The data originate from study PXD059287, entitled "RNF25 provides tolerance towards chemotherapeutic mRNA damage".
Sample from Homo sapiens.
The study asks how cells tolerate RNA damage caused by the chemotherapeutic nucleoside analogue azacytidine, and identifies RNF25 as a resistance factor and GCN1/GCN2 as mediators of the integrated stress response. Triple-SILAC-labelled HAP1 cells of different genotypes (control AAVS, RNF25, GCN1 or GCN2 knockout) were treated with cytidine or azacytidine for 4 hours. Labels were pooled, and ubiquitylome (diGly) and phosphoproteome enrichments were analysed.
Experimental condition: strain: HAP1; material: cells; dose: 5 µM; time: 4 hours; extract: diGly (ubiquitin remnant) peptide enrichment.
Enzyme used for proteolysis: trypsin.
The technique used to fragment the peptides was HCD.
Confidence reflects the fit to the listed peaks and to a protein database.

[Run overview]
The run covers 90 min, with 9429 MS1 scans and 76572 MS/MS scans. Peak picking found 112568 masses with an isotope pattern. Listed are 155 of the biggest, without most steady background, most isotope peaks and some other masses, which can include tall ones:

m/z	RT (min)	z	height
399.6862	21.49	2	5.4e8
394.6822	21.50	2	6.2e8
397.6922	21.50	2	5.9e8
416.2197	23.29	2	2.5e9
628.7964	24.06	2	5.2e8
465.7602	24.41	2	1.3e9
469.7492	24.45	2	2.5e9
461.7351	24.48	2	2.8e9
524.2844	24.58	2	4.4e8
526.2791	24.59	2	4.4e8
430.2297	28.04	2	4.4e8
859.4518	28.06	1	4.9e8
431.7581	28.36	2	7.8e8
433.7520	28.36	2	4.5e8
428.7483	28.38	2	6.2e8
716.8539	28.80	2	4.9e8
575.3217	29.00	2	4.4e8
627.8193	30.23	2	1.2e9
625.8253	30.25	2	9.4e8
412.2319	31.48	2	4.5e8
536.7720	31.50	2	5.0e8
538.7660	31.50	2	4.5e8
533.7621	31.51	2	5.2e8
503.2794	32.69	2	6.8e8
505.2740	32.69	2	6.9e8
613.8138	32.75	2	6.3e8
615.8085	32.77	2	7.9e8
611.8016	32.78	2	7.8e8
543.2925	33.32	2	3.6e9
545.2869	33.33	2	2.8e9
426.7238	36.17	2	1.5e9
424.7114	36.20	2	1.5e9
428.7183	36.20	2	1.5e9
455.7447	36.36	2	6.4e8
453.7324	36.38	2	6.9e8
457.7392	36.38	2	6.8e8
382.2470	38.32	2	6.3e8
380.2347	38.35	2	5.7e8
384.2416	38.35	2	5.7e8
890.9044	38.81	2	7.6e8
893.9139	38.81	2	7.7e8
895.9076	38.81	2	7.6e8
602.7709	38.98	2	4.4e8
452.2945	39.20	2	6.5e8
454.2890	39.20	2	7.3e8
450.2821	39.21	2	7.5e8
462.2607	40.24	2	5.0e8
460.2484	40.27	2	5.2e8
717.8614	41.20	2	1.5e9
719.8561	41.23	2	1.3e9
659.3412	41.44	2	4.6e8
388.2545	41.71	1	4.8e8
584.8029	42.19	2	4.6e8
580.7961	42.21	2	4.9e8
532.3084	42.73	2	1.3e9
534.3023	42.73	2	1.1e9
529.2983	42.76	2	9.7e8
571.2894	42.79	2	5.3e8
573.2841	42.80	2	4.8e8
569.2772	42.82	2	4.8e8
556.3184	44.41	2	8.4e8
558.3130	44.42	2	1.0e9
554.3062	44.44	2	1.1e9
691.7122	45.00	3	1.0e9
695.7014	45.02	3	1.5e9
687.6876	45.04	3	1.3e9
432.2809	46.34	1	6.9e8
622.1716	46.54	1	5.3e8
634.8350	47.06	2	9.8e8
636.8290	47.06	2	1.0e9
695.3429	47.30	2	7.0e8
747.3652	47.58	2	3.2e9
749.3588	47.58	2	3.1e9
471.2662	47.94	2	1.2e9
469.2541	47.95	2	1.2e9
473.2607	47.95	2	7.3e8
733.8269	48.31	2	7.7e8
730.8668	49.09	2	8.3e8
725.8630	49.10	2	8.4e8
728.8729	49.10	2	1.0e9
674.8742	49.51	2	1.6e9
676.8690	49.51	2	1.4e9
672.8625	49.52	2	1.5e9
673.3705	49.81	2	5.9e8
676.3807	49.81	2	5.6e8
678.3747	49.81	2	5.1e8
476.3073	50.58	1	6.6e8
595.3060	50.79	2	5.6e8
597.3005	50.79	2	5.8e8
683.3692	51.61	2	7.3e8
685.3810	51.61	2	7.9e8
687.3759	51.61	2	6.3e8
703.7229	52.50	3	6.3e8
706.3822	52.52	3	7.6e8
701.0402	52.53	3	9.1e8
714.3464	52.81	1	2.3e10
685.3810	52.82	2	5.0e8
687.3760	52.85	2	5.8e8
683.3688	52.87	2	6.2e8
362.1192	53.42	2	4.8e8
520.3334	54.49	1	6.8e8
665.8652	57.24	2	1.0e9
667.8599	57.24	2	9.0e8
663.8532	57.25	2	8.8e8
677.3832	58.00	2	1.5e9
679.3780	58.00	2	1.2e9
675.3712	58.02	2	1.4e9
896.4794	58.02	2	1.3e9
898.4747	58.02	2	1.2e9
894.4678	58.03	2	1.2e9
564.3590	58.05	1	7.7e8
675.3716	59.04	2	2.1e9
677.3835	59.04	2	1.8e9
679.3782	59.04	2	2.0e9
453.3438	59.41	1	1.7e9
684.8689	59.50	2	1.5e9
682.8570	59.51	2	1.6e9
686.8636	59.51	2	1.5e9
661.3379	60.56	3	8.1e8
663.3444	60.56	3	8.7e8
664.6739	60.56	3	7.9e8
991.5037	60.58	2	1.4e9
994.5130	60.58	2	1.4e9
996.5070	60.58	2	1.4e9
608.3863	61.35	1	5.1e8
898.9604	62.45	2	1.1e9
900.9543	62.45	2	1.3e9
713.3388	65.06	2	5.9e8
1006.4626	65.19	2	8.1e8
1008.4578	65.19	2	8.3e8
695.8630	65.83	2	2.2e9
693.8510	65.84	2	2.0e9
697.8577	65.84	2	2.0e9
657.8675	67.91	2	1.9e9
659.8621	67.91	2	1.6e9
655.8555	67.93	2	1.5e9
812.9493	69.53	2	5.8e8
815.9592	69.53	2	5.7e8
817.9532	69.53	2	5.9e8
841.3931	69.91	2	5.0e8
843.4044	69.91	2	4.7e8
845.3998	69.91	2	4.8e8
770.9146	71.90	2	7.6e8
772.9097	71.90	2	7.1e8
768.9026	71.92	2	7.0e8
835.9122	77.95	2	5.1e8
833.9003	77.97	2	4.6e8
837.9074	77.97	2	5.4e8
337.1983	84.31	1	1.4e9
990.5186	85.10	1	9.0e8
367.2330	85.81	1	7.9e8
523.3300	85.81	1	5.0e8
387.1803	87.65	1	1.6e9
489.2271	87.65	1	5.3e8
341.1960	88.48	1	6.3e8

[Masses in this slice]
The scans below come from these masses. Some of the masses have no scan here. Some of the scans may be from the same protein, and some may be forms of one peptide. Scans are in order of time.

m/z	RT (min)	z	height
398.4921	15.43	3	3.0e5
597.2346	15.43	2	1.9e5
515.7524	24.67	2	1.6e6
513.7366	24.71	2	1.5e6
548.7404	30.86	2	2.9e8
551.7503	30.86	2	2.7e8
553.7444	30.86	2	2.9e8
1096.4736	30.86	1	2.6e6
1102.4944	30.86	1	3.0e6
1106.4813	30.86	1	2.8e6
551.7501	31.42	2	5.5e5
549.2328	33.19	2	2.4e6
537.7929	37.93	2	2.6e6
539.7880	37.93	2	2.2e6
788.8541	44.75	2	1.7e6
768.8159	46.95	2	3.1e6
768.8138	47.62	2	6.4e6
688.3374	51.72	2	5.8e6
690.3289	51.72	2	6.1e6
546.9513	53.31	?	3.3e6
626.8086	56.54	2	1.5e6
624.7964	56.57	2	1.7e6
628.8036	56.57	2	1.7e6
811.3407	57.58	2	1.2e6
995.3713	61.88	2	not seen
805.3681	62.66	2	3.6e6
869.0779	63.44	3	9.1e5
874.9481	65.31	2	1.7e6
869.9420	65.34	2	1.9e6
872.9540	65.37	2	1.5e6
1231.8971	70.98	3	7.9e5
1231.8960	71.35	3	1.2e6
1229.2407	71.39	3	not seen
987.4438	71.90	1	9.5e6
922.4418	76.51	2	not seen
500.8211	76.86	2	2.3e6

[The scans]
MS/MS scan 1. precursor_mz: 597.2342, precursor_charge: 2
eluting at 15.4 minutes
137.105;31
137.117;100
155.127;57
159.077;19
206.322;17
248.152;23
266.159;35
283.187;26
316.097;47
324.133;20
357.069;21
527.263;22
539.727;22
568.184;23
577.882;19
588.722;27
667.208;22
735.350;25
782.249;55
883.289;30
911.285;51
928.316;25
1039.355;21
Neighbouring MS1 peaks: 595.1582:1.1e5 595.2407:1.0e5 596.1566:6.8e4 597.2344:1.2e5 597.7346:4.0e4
Potential peptides:
* DC[+125.0477]DHADEQK[+8.0142], high
Matched peaks: 137.117 = y1-H2O | 155.127 = y1 | 266.159 = y2-NH3 | 283.187 = y2 | 316.097 = a2 | 324.133 = internal DHA | 527.263 = y4 | 539.727 = y8 2+ | 588.722 = precursor-NH3 2+ | 667.208 = b5 | 735.350 = y6 | 782.249 = b6 | 883.289 = a7 | 911.285 = b7 | 1039.355 = b8

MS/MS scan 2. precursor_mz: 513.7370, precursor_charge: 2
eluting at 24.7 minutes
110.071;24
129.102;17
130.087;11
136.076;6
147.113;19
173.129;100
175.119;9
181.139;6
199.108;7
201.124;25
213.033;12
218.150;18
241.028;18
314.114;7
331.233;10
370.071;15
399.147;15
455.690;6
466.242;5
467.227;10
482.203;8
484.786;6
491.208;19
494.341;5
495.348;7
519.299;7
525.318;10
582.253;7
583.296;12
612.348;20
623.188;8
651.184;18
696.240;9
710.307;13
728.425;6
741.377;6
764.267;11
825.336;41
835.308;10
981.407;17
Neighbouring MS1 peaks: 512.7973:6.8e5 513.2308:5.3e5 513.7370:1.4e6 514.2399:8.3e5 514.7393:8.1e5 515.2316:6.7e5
Potential peptides:
* C[+125.0477]GESGHLAK, high
Matched peaks: 110.071 = Imm-H | 129.102 = y1-H2O | 130.087 = y1-NH3 | 147.113 = y1 | 201.124 = y2-NH3 | 218.150 = y2 | 331.233 = y3 | 525.318 = y5 | 612.348 = y6 | 696.240 = b6 | 741.377 = y7

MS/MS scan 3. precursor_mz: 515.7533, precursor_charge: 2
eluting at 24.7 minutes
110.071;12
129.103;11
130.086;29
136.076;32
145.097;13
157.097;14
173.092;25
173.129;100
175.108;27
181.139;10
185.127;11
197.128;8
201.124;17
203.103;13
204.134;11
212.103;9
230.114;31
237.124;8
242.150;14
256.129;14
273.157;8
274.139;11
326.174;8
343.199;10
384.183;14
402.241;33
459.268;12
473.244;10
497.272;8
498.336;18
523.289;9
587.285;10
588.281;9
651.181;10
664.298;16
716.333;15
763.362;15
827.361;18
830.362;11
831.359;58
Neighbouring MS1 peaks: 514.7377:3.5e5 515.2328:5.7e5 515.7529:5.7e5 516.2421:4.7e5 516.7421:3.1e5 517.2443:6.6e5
Potential peptides:
* C[+125.0477]GESGHLAK[+4.0251], very low
Matched peaks: 110.071 = Imm-H

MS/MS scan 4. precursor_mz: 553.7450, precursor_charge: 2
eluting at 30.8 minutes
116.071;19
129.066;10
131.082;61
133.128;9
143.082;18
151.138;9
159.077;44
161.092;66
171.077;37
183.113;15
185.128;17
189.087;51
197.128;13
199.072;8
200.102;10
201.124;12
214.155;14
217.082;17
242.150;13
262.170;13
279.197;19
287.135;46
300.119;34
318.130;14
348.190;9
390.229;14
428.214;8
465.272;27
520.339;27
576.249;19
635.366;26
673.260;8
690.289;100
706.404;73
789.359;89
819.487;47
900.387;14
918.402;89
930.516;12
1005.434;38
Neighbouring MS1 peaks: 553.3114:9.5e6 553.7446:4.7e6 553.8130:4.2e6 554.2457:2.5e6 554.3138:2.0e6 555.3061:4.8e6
Potential peptides:
* TSEVNC[+125.0477]YR[+10.0083], high
Matched peaks: 161.092 = a2 | 171.077 = b2-H2O | 185.128 = y1 | 189.087 = b2 | 199.072 = internal SE-H2O | 217.082 = internal SE | 300.119 = b3-H2O | 318.130 = b3 | 348.190 = y2 | 576.249 = y3 | 673.260 = y4-NH3 | 690.289 = y4 | 789.359 = y5 | 900.387 = y6-H2O | 918.402 = y6 | 1005.434 = y7

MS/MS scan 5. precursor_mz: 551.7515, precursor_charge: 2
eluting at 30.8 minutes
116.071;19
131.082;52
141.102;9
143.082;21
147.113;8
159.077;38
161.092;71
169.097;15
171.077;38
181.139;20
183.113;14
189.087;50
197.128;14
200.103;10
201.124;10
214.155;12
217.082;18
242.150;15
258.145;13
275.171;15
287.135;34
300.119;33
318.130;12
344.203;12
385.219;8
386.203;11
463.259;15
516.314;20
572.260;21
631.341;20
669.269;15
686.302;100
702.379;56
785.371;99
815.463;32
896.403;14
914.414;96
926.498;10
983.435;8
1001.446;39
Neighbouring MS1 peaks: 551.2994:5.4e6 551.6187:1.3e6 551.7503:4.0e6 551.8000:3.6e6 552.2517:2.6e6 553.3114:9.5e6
Compared with scan 4, this peptide measures about 3.99 Da lighter. The peaks in common include scan 4's b2 and b3. Shifted by that mass: scan 4's y1 to 181.139, y2 to 344.203, y3 to 572.260, y4 to 686.302, y5 to 785.371.
Potential peptides:
* TSEVNC[+125.0477]YR[+6.0201], high
Matched peaks: 161.092 = a2 | 171.077 = b2-H2O | 181.139 = y1 | 189.087 = b2 | 217.082 = internal SE | 300.119 = b3-H2O | 318.130 = b3 | 344.203 = y2 | 572.260 = y3 | 686.302 = y4 | 785.371 = y5 | 896.403 = y6-H2O | 914.414 = y6 | 983.435 = y7-H2O | 1001.446 = y7

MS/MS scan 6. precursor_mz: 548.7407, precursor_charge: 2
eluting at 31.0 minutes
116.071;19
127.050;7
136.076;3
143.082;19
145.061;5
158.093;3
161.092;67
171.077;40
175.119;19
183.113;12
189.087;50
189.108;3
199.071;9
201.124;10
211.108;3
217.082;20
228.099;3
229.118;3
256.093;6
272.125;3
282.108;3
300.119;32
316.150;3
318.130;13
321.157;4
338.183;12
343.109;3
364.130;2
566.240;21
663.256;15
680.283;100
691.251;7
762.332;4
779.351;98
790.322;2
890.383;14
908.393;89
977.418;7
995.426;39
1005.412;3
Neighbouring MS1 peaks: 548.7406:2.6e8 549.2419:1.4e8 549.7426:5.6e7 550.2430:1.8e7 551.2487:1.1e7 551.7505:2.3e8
Against scan 5, the neutral mass is about 6.02 Da lighter. The peaks in common include that scan's b2 and b3. Moved by the same mass: scan 5's y1 to 175.119, y2 to 338.183, y3 to 566.240, y4 to 680.283, y5 to 779.351.
Potential peptides:
* TSEVNC[+125.0477]YR, high
Matched peaks: 136.076 = Imm-Y | 158.093 = y1-NH3 | 161.092 = a2 | 171.077 = b2-H2O | 175.119 = y1 | 189.087 = b2 | 199.071 = internal SE-H2O | 201.124 = internal EV-CO | 211.108 = internal EV-H2O | 217.082 = internal SE | 229.118 = internal EV | 300.119 = b3-H2O | 316.150 = internal SEV | 318.130 = b3 | 321.157 = y2-NH3 | 338.183 = y2 | 343.109 = internal NC[+125.0477] | 566.240 = y3 | 663.256 = y4-NH3 | 680.283 = y4 | 779.351 = y5 | 890.383 = y6-H2O | 908.393 = y6 | 977.418 = y7-H2O | 995.426 = y7

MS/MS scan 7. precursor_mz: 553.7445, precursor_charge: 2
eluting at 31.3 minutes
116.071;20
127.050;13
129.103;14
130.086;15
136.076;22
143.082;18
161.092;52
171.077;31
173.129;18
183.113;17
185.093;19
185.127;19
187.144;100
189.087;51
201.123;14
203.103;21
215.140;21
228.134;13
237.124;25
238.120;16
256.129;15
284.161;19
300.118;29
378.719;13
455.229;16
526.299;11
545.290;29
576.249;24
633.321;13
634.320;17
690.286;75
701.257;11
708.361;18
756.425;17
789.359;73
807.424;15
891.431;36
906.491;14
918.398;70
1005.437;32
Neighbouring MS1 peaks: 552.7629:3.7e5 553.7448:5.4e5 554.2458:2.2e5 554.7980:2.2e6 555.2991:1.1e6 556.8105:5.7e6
The same precursor as scan 4 and at about the same time. Shared peaks include scan 4's b2, y1, y3, y4, y5, y6 and y7.
Potential peptides:
* TSEVNC[+125.0477]YR[+10.0083], high
Matched peaks: 136.076 = Imm-Y | 161.092 = a2 | 171.077 = b2-H2O | 185.127 = y1 | 189.087 = b2 | 300.118 = b3-H2O | 576.249 = y3 | 690.286 = y4 | 789.359 = y5 | 918.398 = y6 | 1005.437 = y7

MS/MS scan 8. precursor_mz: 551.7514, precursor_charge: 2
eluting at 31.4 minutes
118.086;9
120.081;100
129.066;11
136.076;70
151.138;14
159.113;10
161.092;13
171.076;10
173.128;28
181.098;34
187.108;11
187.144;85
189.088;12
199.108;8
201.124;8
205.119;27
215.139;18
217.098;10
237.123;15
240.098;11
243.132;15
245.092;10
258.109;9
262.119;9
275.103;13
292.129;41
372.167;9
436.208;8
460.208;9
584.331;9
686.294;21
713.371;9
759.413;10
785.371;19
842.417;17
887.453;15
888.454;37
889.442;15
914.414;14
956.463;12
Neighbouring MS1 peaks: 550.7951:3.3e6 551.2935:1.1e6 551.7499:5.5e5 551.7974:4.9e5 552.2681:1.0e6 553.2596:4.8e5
Same precursor as scan 5. Recurring here: that scan's b2, y4, y5 and y6.
Potential peptides:
* TSEVNC[+125.0477]YR[+6.0201], low
Matched peaks: 136.076 = Imm-Y | 161.092 = a2 | 171.076 = b2-H2O | 189.088 = b2 | 686.294 = y4 | 785.371 = y5 | 914.414 = y6

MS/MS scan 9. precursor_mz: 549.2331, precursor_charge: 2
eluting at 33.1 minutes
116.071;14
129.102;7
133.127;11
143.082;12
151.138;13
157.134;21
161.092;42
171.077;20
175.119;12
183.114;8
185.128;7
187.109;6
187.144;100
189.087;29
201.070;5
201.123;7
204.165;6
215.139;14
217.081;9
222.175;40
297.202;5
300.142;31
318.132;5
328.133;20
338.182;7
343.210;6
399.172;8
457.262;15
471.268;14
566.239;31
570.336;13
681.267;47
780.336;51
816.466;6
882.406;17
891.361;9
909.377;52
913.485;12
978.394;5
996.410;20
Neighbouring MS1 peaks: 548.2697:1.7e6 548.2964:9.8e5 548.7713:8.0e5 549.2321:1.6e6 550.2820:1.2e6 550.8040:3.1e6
Against scan 6, the neutral mass is about 0.98 Da heavier. Shared peaks include scan 6's b2, b3, y1, y2 and y3. Moved by the same mass: scan 6's y4 to 681.267, y5 to 780.336, y6 to 909.377, y7 to 996.410.
Potential peptides:
* TSEVN[+0.9840]C[+125.0477]YR, high
Matched peaks: 161.092 = a2 | 171.077 = b2-H2O | 175.119 = y1 | 189.087 = b2 | 217.081 = internal SE | 318.132 = b3 | 338.182 = y2 | 566.239 = y3 | 681.267 = y4 | 780.336 = y5 | 891.361 = y6-H2O | 909.377 = y6 | 978.394 = y7-H2O | 996.410 = y7

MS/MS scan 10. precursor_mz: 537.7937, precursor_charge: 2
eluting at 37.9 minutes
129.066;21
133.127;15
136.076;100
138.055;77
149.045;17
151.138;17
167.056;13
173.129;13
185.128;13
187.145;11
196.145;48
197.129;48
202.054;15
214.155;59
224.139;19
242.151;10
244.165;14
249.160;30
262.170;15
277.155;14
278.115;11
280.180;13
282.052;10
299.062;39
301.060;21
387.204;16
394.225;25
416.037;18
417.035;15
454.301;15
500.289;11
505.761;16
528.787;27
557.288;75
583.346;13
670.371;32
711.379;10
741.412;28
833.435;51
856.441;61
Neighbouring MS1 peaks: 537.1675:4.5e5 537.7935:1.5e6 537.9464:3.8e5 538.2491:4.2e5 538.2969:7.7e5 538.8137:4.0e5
Potential peptides:
* QIYIYNEK(+4.03), very high
Matched peaks: 133.127 = y1-H2O | 136.076 = Imm-Y | 151.138 = y1 | 214.155 = a2 | 224.139 = b2-H2O | 242.151 = b2 | 249.160 = internal IY-CO | 262.170 = y2-H2O | 277.155 = internal IY | 278.115 = internal YN | 280.180 = y2 | 387.204 = b3-H2O | 394.225 = y3 | 500.289 = b4-H2O | 528.787 = precursor-H2O 2+ | 557.288 = y4 | 670.371 = y5 | 833.435 = y6

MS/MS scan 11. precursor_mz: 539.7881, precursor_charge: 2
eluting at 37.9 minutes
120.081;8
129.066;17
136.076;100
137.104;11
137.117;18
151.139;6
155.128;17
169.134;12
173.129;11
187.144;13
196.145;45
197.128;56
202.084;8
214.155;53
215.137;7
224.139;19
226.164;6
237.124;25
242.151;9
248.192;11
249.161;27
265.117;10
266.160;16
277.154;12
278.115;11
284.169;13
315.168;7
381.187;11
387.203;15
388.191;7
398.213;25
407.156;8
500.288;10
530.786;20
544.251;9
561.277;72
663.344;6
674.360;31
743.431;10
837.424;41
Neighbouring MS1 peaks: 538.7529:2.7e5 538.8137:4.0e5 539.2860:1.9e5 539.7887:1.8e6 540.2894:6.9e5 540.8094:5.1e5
Against scan 10, the neutral mass is about 3.99 Da heavier. The peaks in common include that scan's b2. Shifted by that mass: that scan's y1 to 155.128, y2 to 284.169, y3 to 398.213, y4 to 561.277, y5 to 674.360.
Potential peptides:
* QIYIYNEK(+8.01), very high
Matched peaks: 136.076 = Imm-Y | 137.117 = y1-H2O | 155.128 = y1 | 214.155 = a2 | 224.139 = b2-H2O | 242.151 = b2 | 249.161 = internal IY-CO | 266.160 = y2-H2O | 277.154 = internal IY | 278.115 = internal YN | 284.169 = y2 | 381.187 = y3-NH3 | 387.203 = b3-H2O | 388.191 = b3-NH3 | 398.213 = y3 | 407.156 = internal YNE | 500.288 = b4-H2O | 530.786 = precursor-H2O 2+ | 544.251 = y4-NH3 | 561.277 = y4 | 663.344 = b5-H2O | 674.360 = y5 | 837.424 = y6

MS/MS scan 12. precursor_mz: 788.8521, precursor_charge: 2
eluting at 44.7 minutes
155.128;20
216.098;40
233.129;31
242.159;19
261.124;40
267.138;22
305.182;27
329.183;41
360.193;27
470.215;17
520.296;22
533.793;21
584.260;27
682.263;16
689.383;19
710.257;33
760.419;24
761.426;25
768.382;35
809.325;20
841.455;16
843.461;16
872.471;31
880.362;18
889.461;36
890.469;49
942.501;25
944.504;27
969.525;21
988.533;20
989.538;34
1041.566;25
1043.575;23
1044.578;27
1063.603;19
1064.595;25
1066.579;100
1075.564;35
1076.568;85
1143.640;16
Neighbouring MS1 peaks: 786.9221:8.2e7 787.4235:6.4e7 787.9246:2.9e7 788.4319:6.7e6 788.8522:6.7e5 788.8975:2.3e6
Potential peptides:
* C[+125.0477]GETGHVAINC[+125.0477]SK[+8.0142], high
Matched peaks: 155.128 = y1 | 242.159 = y2 | 470.215 = y3 | 584.260 = y4 | 682.263 = a6 | 710.257 = b6 | 768.382 = y6 | 809.325 = b7 | 880.362 = b8

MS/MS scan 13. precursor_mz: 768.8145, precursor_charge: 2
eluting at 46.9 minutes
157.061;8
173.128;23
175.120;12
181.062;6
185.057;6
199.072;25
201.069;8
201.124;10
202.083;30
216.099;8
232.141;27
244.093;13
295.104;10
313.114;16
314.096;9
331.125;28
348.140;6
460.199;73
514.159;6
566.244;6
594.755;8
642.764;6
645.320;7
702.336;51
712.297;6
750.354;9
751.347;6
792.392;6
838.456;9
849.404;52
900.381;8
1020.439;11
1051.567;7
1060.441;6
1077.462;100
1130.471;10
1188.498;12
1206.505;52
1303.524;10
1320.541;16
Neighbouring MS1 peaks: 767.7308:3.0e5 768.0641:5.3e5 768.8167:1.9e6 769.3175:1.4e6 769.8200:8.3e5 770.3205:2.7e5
Potential peptides:
* [+42.0106]-SSNEC[+125.0477]FK[+114.0429]C[+125.0477]GR, high
Matched peaks: 175.120 = y1 | 199.072 = b2-H2O | 202.083 = internal SN | 216.099 = internal NE-CO | 232.141 = y2 | 244.093 = internal NE | 313.114 = b3-H2O | 314.096 = b3-NH3 | 331.125 = b3 | 460.199 = y3 | 594.755 = y7-H2O 2+ | 702.336 = y4 | 849.404 = y5 | 1060.441 = y6-NH3 | 1077.462 = y6 | 1188.498 = y7-H2O | 1206.505 = y7 | 1303.524 = y8-NH3 | 1320.541 = y8

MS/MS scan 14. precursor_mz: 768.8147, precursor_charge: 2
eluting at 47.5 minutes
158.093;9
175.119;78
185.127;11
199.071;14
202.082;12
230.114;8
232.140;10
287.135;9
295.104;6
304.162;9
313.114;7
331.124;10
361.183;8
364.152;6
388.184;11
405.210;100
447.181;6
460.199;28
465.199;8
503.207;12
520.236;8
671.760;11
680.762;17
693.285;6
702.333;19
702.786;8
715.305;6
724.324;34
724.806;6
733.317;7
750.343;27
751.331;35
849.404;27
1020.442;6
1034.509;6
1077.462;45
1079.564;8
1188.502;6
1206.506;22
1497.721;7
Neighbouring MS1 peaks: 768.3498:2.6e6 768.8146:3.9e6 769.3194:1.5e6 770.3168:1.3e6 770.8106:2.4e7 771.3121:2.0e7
Same precursor as scan 13. The peaks in common include scan 13's b3, y1, y2, y3, y4, y5, y6 and y7.
Potential peptides:
* [+42.0106]-SSNEC[+125.0477]FK[+114.0429]C[+125.0477]GR, high
Matched peaks: 158.093 = y1-NH3 | 175.119 = y1 | 199.071 = b2-H2O | 202.082 = internal SN | 232.140 = y2 | 313.114 = b3-H2O | 331.124 = b3 | 460.199 = y3 | 702.333 = y4 | 849.404 = y5 | 1077.462 = y6 | 1188.502 = y7-H2O | 1206.506 = y7

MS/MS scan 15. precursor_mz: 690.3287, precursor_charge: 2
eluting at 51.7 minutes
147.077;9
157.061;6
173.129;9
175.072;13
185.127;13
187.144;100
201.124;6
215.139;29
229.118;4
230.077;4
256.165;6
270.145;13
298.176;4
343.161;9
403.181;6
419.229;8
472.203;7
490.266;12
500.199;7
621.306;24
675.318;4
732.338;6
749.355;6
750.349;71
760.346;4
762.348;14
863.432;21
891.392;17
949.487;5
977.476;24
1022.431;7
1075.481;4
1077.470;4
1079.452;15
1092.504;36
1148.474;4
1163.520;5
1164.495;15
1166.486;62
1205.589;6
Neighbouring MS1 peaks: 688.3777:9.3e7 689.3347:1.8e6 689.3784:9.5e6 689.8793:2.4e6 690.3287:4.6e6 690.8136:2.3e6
Potential peptides:
* SSLDNIEMAYAR(+10.01), very high
Matched peaks: 147.077 = a2 | 157.061 = b2-H2O | 173.129 = internal SL-CO | 175.072 = b2 | 185.127 = y1 | 201.124 = internal SL | 229.118 = internal LD | 230.077 = internal DN | 256.165 = y2 | 270.145 = b3-H2O | 343.161 = internal LDN | 403.181 = b4 | 419.229 = y3 | 472.203 = internal DNIE | 490.266 = y4 | 500.199 = b5-NH3 | 621.306 = y5 | 732.338 = y6-H2O | 750.349 = y6 | 863.432 = y7 | 977.476 = y8 | 1075.481 = y9-NH3 | 1092.504 = y9 | 1205.589 = y10

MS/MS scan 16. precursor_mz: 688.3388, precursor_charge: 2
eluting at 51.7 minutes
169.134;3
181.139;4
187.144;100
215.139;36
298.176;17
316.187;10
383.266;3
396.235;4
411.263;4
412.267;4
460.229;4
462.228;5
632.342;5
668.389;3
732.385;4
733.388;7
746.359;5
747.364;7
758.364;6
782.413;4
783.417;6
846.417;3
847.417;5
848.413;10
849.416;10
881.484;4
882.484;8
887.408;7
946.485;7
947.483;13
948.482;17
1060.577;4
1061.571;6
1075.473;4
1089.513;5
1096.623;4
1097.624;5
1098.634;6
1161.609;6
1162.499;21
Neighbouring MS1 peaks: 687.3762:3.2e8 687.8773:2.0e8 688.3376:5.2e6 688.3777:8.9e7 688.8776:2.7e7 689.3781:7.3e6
Potential peptides:
* SSLDNIEMAYAR(+6.02), very low
Matched peaks: 181.139 = y1 | 746.359 = y6

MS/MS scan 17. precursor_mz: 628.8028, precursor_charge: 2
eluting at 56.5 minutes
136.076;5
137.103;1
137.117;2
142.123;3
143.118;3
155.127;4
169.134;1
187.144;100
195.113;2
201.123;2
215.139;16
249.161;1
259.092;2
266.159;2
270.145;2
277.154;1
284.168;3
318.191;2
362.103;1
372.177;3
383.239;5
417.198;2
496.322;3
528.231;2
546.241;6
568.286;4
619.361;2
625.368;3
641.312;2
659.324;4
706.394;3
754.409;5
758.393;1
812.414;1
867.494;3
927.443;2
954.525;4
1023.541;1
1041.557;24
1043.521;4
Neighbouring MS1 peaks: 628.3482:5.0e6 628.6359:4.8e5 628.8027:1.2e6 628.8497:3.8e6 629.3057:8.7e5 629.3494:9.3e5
Potential peptides:
* TLDDMISYYK(+8.01), very high
Matched peaks: 136.076 = Imm-Y | 137.117 = y1-H2O | 155.127 = y1 | 187.144 = a2 | 201.123 = internal IS | 215.139 = b2 | 318.191 = y2 | 362.103 = internal DDM | 568.286 = y4 | 812.414 = y6 | 927.443 = y7

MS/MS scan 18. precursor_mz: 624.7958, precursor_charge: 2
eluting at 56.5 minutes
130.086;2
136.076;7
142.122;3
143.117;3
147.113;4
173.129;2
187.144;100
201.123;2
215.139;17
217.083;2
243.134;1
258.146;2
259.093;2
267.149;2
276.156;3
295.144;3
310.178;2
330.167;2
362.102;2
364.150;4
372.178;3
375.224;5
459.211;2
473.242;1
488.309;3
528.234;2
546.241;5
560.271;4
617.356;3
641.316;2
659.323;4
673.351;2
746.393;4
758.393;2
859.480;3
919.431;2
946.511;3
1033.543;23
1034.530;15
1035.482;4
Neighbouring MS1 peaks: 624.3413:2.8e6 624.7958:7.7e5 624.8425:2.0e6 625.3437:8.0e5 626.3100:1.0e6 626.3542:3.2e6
Relative to scan 17, the neutral mass is about 8.01 Da lighter. Shared peaks include that scan's b2. Moved by the same mass: that scan's y1 to 147.113, y2 to 310.178, y4 to 560.271, y7 to 919.431.
Potential peptides:
* TLDDMISYYK, very high
Matched peaks: 130.086 = y1-NH3 | 136.076 = Imm-Y | 147.113 = y1 | 173.129 = internal IS-CO | 187.144 = a2 | 201.123 = internal IS | 215.139 = b2 | 310.178 = y2 | 330.167 = b3 | 362.102 = internal DDM | 473.242 = y3 | 560.271 = y4 | 673.351 = y5 | 919.431 = y7
Probably mixed in: TISSLEEIVEK (2+, m/z 624.34): 276.156 = y2 | 375.224 = y3 | 488.309 = y4 | 617.356 = y5 | 746.393 = y6 | 859.480 = y7 | 946.511 = y8 | 1033.543 = y9

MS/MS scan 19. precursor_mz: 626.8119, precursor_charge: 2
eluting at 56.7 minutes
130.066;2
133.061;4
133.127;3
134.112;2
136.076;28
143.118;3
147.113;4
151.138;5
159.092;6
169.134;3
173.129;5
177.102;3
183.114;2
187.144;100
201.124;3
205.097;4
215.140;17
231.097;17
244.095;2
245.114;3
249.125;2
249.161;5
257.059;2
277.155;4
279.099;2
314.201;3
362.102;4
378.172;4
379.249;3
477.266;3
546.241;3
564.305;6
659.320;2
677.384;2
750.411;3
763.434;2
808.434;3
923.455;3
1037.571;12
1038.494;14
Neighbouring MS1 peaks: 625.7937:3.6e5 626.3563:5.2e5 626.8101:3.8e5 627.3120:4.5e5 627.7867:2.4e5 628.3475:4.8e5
Compared with scan 18, this peptide measures about 4.03 Da heavier. Recurring here: that scan's b2. Moved by the same mass: scan 18's y3 to 477.266, y4 to 564.305, y5 to 677.384, y7 to 923.455.
Potential peptides:
* TLDDMISYYK(+4.03), very high
Matched peaks: 133.127 = y1-H2O | 134.112 = y1-NH3 | 136.076 = Imm-Y | 151.138 = y1 | 173.129 = internal IS-CO | 183.114 = internal IS-H2O | 187.144 = a2 | 201.124 = internal IS | 215.140 = b2 | 314.201 = y2 | 362.102 = internal DDM | 477.266 = y3 | 564.305 = y4 | 677.384 = y5 | 808.434 = y6 | 923.455 = y7 | 1038.494 = y8

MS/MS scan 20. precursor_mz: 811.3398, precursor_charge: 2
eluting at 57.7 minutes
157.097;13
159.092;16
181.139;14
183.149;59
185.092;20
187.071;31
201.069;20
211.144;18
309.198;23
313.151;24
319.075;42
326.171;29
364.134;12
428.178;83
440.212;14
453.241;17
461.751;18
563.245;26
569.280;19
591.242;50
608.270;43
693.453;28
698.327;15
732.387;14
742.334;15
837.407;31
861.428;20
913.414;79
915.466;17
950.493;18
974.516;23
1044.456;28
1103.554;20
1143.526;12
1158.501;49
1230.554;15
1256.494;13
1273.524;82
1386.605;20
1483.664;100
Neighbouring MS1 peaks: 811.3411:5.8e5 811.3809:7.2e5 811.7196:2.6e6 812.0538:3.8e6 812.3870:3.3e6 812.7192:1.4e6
Potential peptides:
* C[+125.0477]YSC[+125.0477]GEFGHIQK, high
Matched peaks: 201.069 = a1 | 364.134 = a2 | 915.466 = y8 | 1143.526 = y9 | 1230.554 = y10

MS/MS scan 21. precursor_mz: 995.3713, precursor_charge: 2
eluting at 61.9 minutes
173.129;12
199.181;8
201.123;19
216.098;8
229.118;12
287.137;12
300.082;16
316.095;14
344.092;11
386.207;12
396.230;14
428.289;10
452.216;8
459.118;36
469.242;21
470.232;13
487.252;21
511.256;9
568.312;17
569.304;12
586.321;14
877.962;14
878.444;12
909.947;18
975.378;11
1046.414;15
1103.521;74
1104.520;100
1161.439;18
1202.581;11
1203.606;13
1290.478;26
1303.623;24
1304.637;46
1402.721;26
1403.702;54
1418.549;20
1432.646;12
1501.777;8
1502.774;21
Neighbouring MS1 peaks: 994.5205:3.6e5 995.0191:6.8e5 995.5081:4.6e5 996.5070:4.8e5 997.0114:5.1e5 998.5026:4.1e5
Potential peptides:
* DC[+125.0477]DLQEDAC[+125.0477]YNC[+125.0477]GR[+10.0083], high
Matched peaks: 316.095 = a2 | 344.092 = b2 | 459.118 = b3 | 975.378 = y6 | 1046.414 = y7 | 1161.439 = y8 | 1290.478 = y9 | 1418.549 = y10

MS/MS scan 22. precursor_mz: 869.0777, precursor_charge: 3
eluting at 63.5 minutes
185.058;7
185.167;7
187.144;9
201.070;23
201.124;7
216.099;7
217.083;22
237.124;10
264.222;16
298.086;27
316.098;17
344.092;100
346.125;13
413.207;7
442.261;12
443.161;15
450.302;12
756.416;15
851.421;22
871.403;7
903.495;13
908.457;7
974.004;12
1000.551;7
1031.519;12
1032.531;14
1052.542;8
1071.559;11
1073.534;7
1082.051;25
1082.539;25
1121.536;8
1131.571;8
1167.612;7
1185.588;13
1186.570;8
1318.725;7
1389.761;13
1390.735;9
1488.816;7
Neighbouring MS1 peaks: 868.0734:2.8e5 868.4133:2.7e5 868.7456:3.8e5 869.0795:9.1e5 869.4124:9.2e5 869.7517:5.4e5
Potential peptides:
* C[+125.0477]DVTDNQSEVADK[+4.0251]TEDYLWLK[+4.0251], high
Matched peaks: 201.070 = a1 | 201.124 = internal VT | 216.099 = internal QS | 217.083 = internal TD | 264.222 = y2 | 316.098 = a2 | 344.092 = b2 | 346.125 = internal TED | 443.161 = b3 | 450.302 = y3 | 908.457 = y15-NH3 2+ | 974.004 = y16 2+ | 1031.519 = y17 2+ | 1071.559 = y8 | 1073.534 = y18-NH3 2+ | 1082.051 = y18 2+ | 1131.571 = y19 2+ | 1318.725 = y10 | 1389.761 = y11 | 1488.816 = y12

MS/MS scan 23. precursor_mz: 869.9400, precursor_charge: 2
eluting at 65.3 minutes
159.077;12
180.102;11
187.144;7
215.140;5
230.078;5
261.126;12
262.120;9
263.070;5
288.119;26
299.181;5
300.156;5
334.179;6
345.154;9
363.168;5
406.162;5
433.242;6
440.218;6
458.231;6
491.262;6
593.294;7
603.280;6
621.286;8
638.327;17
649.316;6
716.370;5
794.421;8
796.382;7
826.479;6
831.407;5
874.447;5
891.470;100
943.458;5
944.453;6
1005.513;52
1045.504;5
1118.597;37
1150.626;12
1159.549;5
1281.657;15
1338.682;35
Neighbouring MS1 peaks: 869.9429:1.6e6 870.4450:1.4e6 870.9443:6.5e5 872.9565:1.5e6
Potential peptides:
* TGELGYLNPGVFTQSR, very high
Matched peaks: 159.077 = b2 | 288.119 = b3 | 300.156 = internal GEL | 334.179 = internal LGY | 440.218 = b5-H2O | 491.262 = y4 | 593.294 = a6 | 603.280 = b6-H2O | 621.286 = b6 | 638.327 = y5 | 794.421 = y7 | 874.447 = y8-NH3 | 891.470 = y8 | 1005.513 = y9 | 1118.597 = y10 | 1281.657 = y11 | 1338.682 = y12

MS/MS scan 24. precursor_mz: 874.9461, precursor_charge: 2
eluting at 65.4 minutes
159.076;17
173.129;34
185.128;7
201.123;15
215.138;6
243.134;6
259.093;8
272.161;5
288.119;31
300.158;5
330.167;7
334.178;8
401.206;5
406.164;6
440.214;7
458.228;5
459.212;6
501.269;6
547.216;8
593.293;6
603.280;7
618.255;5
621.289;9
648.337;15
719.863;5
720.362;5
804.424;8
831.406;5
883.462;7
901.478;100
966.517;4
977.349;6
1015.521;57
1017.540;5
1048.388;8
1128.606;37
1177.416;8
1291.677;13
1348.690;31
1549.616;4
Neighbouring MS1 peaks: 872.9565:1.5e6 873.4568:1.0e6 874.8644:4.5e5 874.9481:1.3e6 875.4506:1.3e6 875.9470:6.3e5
Against scan 23, this peptide measures about 10.01 Da heavier. Shared peaks include that scan's b2, b3 and b6. Shifted by that mass: scan 23's y4 to 501.269, y5 to 648.337, y7 to 804.424, y8 to 901.478, y9 to 1015.521.
Potential peptides:
* TGELGYLNPGVFTQSR(+10.01), very high
Matched peaks: 159.076 = b2 | 185.128 = y1 | 215.138 = internal EL-CO | 243.134 = internal EL | 272.161 = y2 | 288.119 = b3 | 300.158 = internal GEL | 334.178 = internal LGY | 401.206 = b4 | 440.214 = b5-H2O | 458.228 = b5 | 501.269 = y4 | 593.293 = a6 | 603.280 = b6-H2O | 621.289 = b6 | 648.337 = y5 | 804.424 = y7 | 883.462 = y8-H2O | 901.478 = y8 | 1015.521 = y9 | 1128.606 = y10 | 1291.677 = y11 | 1348.690 = y12

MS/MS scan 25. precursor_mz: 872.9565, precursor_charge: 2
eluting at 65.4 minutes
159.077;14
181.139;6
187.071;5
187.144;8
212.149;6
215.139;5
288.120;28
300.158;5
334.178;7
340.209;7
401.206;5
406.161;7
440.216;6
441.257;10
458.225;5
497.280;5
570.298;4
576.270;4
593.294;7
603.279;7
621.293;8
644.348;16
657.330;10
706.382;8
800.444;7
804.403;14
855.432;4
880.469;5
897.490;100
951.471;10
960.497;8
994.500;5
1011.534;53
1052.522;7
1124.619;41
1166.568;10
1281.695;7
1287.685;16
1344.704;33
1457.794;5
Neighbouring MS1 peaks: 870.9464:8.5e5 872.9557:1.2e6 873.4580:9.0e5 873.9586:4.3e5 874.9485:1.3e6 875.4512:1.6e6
Against scan 23, this peptide measures about 6.03 Da heavier. Recurring here: that scan's b2, b3 and b6. Moved by the same mass: that scan's y5 to 644.348, y7 to 800.444, y8 to 897.490, y9 to 1011.534, y10 to 1124.619.
Potential peptides:
* TGELGYLNPGVFTQSR(+6.02), very high
Matched peaks: 159.077 = b2 | 181.139 = y1 | 187.071 = internal GE | 288.120 = b3 | 300.158 = internal GEL | 334.178 = internal LGY | 401.206 = b4 | 440.216 = b5-H2O | 458.225 = b5 | 497.280 = y4 | 593.294 = a6 | 603.279 = b6-H2O | 621.293 = b6 | 644.348 = y5 | 800.444 = y7 | 880.469 = y8-NH3 | 897.490 = y8 | 994.500 = y9-NH3 | 1011.534 = y9 | 1124.619 = y10 | 1287.685 = y11 | 1344.704 = y12 | 1457.794 = y13

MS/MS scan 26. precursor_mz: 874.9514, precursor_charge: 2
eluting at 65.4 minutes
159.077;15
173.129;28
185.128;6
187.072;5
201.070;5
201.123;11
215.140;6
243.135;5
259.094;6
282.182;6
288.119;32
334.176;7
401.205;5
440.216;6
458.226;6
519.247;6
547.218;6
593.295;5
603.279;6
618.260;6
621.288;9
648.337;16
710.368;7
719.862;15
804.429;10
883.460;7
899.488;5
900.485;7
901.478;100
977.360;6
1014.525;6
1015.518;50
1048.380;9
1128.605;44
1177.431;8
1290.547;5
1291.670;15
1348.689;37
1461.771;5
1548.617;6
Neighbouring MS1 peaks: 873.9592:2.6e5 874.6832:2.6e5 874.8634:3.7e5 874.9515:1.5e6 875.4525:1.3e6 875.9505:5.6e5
The same precursor as scan 24 and at about the same time. Recurring here: that scan's y1, y5, y7, y8, y9, y10, y11 and y12.
Potential peptides:
* TGELGYLNPGVFTQSR(+10.01), very high
Matched peaks: 159.077 = b2 | 185.128 = y1 | 187.072 = internal GE | 215.140 = internal EL-CO | 243.135 = internal EL | 288.119 = b3 | 334.176 = internal LGY | 401.205 = b4 | 440.216 = b5-H2O | 458.226 = b5 | 593.295 = a6 | 603.279 = b6-H2O | 621.288 = b6 | 648.337 = y5 | 804.429 = y7 | 883.460 = y8-H2O | 901.478 = y8 | 1015.518 = y9 | 1128.605 = y10 | 1291.670 = y11 | 1348.689 = y12 | 1461.771 = y13

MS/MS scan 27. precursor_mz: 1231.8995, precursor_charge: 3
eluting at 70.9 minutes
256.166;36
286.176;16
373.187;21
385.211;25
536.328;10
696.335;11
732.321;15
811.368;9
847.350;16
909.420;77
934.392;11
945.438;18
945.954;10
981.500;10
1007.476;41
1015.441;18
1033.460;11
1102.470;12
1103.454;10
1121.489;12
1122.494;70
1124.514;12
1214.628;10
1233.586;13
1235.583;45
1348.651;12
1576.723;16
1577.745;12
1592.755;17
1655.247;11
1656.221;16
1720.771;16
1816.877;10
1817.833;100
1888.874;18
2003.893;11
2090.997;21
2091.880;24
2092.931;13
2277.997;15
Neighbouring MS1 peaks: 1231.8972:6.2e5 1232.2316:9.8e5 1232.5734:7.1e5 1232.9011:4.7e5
Potential peptides:
* AALEPFQTEEDSVSVSDAPGSC[+125.0477]IIDC[+125.0477]NENTR[+10.0083]K[+8.0142], high
Matched peaks: 256.166 = b3 | 286.176 = internal VSV | 373.187 = internal PFQ | 385.211 = b4 | 536.328 = y4 | 732.321 = internal PFQTEE | 909.420 = y14 2+ | 1007.476 = y7 | 1122.494 = y8 | 1235.583 = y9 | 1348.651 = y10 | 1576.723 = y11 | 1655.247 = y28 2+ | 1720.771 = y13 | 1817.833 = y14 | 1888.874 = y15 | 2003.893 = y16

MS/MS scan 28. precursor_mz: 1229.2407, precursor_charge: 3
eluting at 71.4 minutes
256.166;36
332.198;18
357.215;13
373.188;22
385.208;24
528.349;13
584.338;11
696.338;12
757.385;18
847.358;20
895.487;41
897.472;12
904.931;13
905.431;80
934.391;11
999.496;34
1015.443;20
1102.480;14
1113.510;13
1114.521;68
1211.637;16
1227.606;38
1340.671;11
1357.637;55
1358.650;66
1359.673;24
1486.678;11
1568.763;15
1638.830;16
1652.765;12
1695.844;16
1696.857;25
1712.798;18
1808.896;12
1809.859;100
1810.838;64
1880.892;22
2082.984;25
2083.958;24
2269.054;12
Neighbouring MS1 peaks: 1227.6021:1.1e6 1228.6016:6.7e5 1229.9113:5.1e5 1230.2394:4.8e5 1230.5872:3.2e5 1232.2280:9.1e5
Against scan 27, this peptide measures about 7.98 Da lighter. The peaks in common include that scan's b3 and b4. Moved by the same mass: scan 27's y4 to 528.349, y7 to 999.496, y8 to 1114.521, y9 to 1227.606, y11 to 1568.763.
Potential peptides:
* AALEPFQTEEDSVSVSDAPGSC[+125.0477]IIDC[+125.0477]NENTR[+6.0201]K[+4.0251], high
Matched peaks: 256.166 = b3 | 357.215 = a4 | 373.188 = internal PFQ | 385.208 = b4 | 528.349 = y4 | 696.338 = internal PGSC[+125.0477]II | 757.385 = b7 | 905.431 = y14 2+ | 999.496 = y7 | 1114.521 = y8 | 1227.606 = y9 | 1486.678 = b14-H2O | 1568.763 = y11 | 1712.798 = y13 | 1809.859 = y14 | 1880.892 = y15 | 2269.054 = y19

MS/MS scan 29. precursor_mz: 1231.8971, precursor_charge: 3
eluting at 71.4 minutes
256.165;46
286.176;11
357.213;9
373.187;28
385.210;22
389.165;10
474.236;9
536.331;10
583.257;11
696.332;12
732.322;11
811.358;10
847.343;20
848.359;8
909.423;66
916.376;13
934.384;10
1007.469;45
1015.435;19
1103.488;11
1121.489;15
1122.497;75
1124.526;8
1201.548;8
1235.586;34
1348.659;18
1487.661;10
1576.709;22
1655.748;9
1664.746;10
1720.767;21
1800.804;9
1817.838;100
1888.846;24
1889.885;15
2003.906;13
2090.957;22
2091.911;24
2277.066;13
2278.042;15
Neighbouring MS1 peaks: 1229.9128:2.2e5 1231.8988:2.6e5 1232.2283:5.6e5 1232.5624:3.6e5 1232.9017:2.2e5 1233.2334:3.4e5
Same precursor as scan 27. The peaks in common include that scan's y9, y10, y11, y13, y14, y14 2+, y15 and y16.
Potential peptides:
* AALEPFQTEEDSVSVSDAPGSC[+125.0477]IIDC[+125.0477]NENTR[+10.0083]K[+8.0142], high
Matched peaks: 256.165 = b3 | 286.176 = internal VSV | 357.213 = a4 | 373.187 = internal PFQ | 385.210 = b4 | 389.165 = internal DSVS | 474.236 = internal PFQT | 536.331 = y4 | 583.257 = internal PGSC[+125.0477]I | 732.322 = internal PFQTEE | 909.423 = y14 2+ | 1007.469 = y7 | 1122.497 = y8 | 1235.586 = y9 | 1348.659 = y10 | 1487.661 = b14-NH3 | 1576.709 = y11 | 1720.767 = y13 | 1800.804 = y14-NH3 | 1817.838 = y14 | 1888.846 = y15 | 2003.906 = y16 | 2090.957 = y17 | 2277.066 = y19

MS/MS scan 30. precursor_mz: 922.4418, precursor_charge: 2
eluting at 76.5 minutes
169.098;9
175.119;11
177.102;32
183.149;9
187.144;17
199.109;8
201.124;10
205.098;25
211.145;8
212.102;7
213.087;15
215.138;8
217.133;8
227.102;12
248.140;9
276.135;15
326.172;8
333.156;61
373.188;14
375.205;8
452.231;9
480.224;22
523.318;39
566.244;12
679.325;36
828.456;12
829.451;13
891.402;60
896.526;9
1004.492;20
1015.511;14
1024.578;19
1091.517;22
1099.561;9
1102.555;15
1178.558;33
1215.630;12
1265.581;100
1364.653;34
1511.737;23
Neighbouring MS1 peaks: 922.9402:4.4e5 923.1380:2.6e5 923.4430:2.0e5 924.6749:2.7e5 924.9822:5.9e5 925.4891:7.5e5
Potential peptides:
* GFQFVSSSLPDIC[+125.0477]YR, high
Matched peaks: 175.119 = y1 | 177.102 = a2 | 183.149 = internal LP-CO | 201.124 = internal SL | 205.098 = b2 | 211.145 = internal LP | 213.087 = internal PD | 248.140 = internal FQ-CO | 276.135 = internal FQ | 326.172 = internal LPD | 333.156 = b3 | 375.205 = internal QFV | 452.231 = a4 | 480.224 = b4 | 566.244 = y3 | 679.325 = y4 | 891.402 = y6 | 1004.492 = y7 | 1091.517 = y8 | 1178.558 = y9 | 1265.581 = y10 | 1364.653 = y11 | 1511.737 = y12

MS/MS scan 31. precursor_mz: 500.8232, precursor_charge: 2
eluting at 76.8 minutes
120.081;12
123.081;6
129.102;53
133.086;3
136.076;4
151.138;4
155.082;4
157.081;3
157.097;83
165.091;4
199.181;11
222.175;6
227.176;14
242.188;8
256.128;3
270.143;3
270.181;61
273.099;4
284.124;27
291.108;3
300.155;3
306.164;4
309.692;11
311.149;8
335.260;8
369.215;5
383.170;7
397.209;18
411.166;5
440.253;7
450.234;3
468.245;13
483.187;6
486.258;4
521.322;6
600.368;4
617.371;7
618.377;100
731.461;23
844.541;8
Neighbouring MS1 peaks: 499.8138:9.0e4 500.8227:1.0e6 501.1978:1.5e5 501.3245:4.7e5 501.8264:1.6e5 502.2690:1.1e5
Potential peptides: no peptide assigned

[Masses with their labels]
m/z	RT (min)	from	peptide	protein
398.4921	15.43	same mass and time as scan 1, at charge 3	DC[+125.0477]DHADEQK[+8.0142]	CNBP
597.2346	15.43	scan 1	DC[+125.0477]DHADEQK[+8.0142]	CNBP
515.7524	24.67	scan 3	C[+125.0477]GESGHLAK[+4.0251] (only a guess)	CNBP, if the peptide is right
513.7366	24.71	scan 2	C[+125.0477]GESGHLAK	CNBP
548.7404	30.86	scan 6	TSEVNC[+125.0477]YR	CNBP
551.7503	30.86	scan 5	TSEVNC[+125.0477]YR[+6.0201]	CNBP
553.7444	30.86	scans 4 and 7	TSEVNC[+125.0477]YR[+10.0083]	CNBP
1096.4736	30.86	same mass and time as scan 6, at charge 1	TSEVNC[+125.0477]YR	CNBP
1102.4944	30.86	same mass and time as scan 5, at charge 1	TSEVNC[+125.0477]YR[+6.0201]	CNBP
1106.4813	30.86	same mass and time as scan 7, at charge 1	TSEVNC[+125.0477]YR[+10.0083]	CNBP
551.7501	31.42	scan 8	TSEVNC[+125.0477]YR[+6.0201] (uncertain)	CNBP, if the peptide is right
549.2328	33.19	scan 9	TSEVN[+0.9840]C[+125.0477]YR	CNBP
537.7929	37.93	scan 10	QIYIYNEK(+4.03)	NUP93
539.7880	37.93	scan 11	QIYIYNEK(+8.01)	NUP93
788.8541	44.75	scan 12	C[+125.0477]GETGHVAINC[+125.0477]SK[+8.0142]	CNBP
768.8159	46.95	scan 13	[+42.0106]-SSNEC[+125.0477]FK[+114.0429]C[+125.0477]GR	CNBP
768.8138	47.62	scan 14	[+42.0106]-SSNEC[+125.0477]FK[+114.0429]C[+125.0477]GR	CNBP
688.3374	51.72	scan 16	SSLDNIEMAYAR(+6.02) (only a guess)	NUP93, if the peptide is right
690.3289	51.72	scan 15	SSLDNIEMAYAR(+10.01)	NUP93
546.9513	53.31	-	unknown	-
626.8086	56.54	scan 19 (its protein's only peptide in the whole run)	TLDDMISYYK(+4.03)	CCDC174 (rests on one peptide)
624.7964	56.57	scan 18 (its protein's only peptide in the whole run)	TLDDMISYYK	CCDC174 (rests on one peptide)
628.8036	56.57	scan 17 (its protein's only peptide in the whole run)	TLDDMISYYK(+8.01)	CCDC174 (rests on one peptide)
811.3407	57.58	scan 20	C[+125.0477]YSC[+125.0477]GEFGHIQK	CNBP
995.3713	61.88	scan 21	DC[+125.0477]DLQEDAC[+125.0477]YNC[+125.0477]GR[+10.0083]	CNBP
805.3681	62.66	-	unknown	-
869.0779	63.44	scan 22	C[+125.0477]DVTDNQSEVADK[+4.0251]TEDYLWLK[+4.0251]	NUP93
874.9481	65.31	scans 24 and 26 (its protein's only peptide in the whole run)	TGELGYLNPGVFTQSR(+10.01)	GGCX (rests on one peptide)
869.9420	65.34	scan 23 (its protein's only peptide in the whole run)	TGELGYLNPGVFTQSR	GGCX (rests on one peptide)
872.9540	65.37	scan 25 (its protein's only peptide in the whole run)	TGELGYLNPGVFTQSR(+6.02)	GGCX (rests on one peptide)
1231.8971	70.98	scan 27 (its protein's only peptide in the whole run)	AALEPFQTEEDSVSVSDAPGSC[+125.0477]IIDC[+125.0477]NENTR[+10.0083]K[+8.0142]	ERVK-19 (or a close relative) (rests on one peptide)
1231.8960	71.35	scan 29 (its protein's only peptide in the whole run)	AALEPFQTEEDSVSVSDAPGSC[+125.0477]IIDC[+125.0477]NENTR[+10.0083]K[+8.0142]	ERVK-19 (or a close relative) (rests on one peptide)
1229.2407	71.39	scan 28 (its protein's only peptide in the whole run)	AALEPFQTEEDSVSVSDAPGSC[+125.0477]IIDC[+125.0477]NENTR[+6.0201]K[+4.0251]	ERVK-19 (or a close relative) (rests on one peptide)
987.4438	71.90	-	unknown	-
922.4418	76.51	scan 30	GFQFVSSSLPDIC[+125.0477]YR	CNBP
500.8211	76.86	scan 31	unknown	-

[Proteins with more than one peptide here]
- Scans 1, 2, 4, 5, 6, 7, 9, 12, 13, 14, 20, 21 and 30: 8 peptides of CCHC-type zinc finger nucleic acid binding protein (CNBP, P62633). These scans cover residues 2-11, 42-79, 110-130 and 140-160 of its 177 residues. Scans 3 and 8 may belong here too.
- Scans 10, 11, 15 and 22: 3 peptides of Nuclear pore complex protein Nup93 (NUP93, Q8N1F7). These scans cover residues 176-195 and 397-417 of its 819 residues. Scan 16 may belong here too.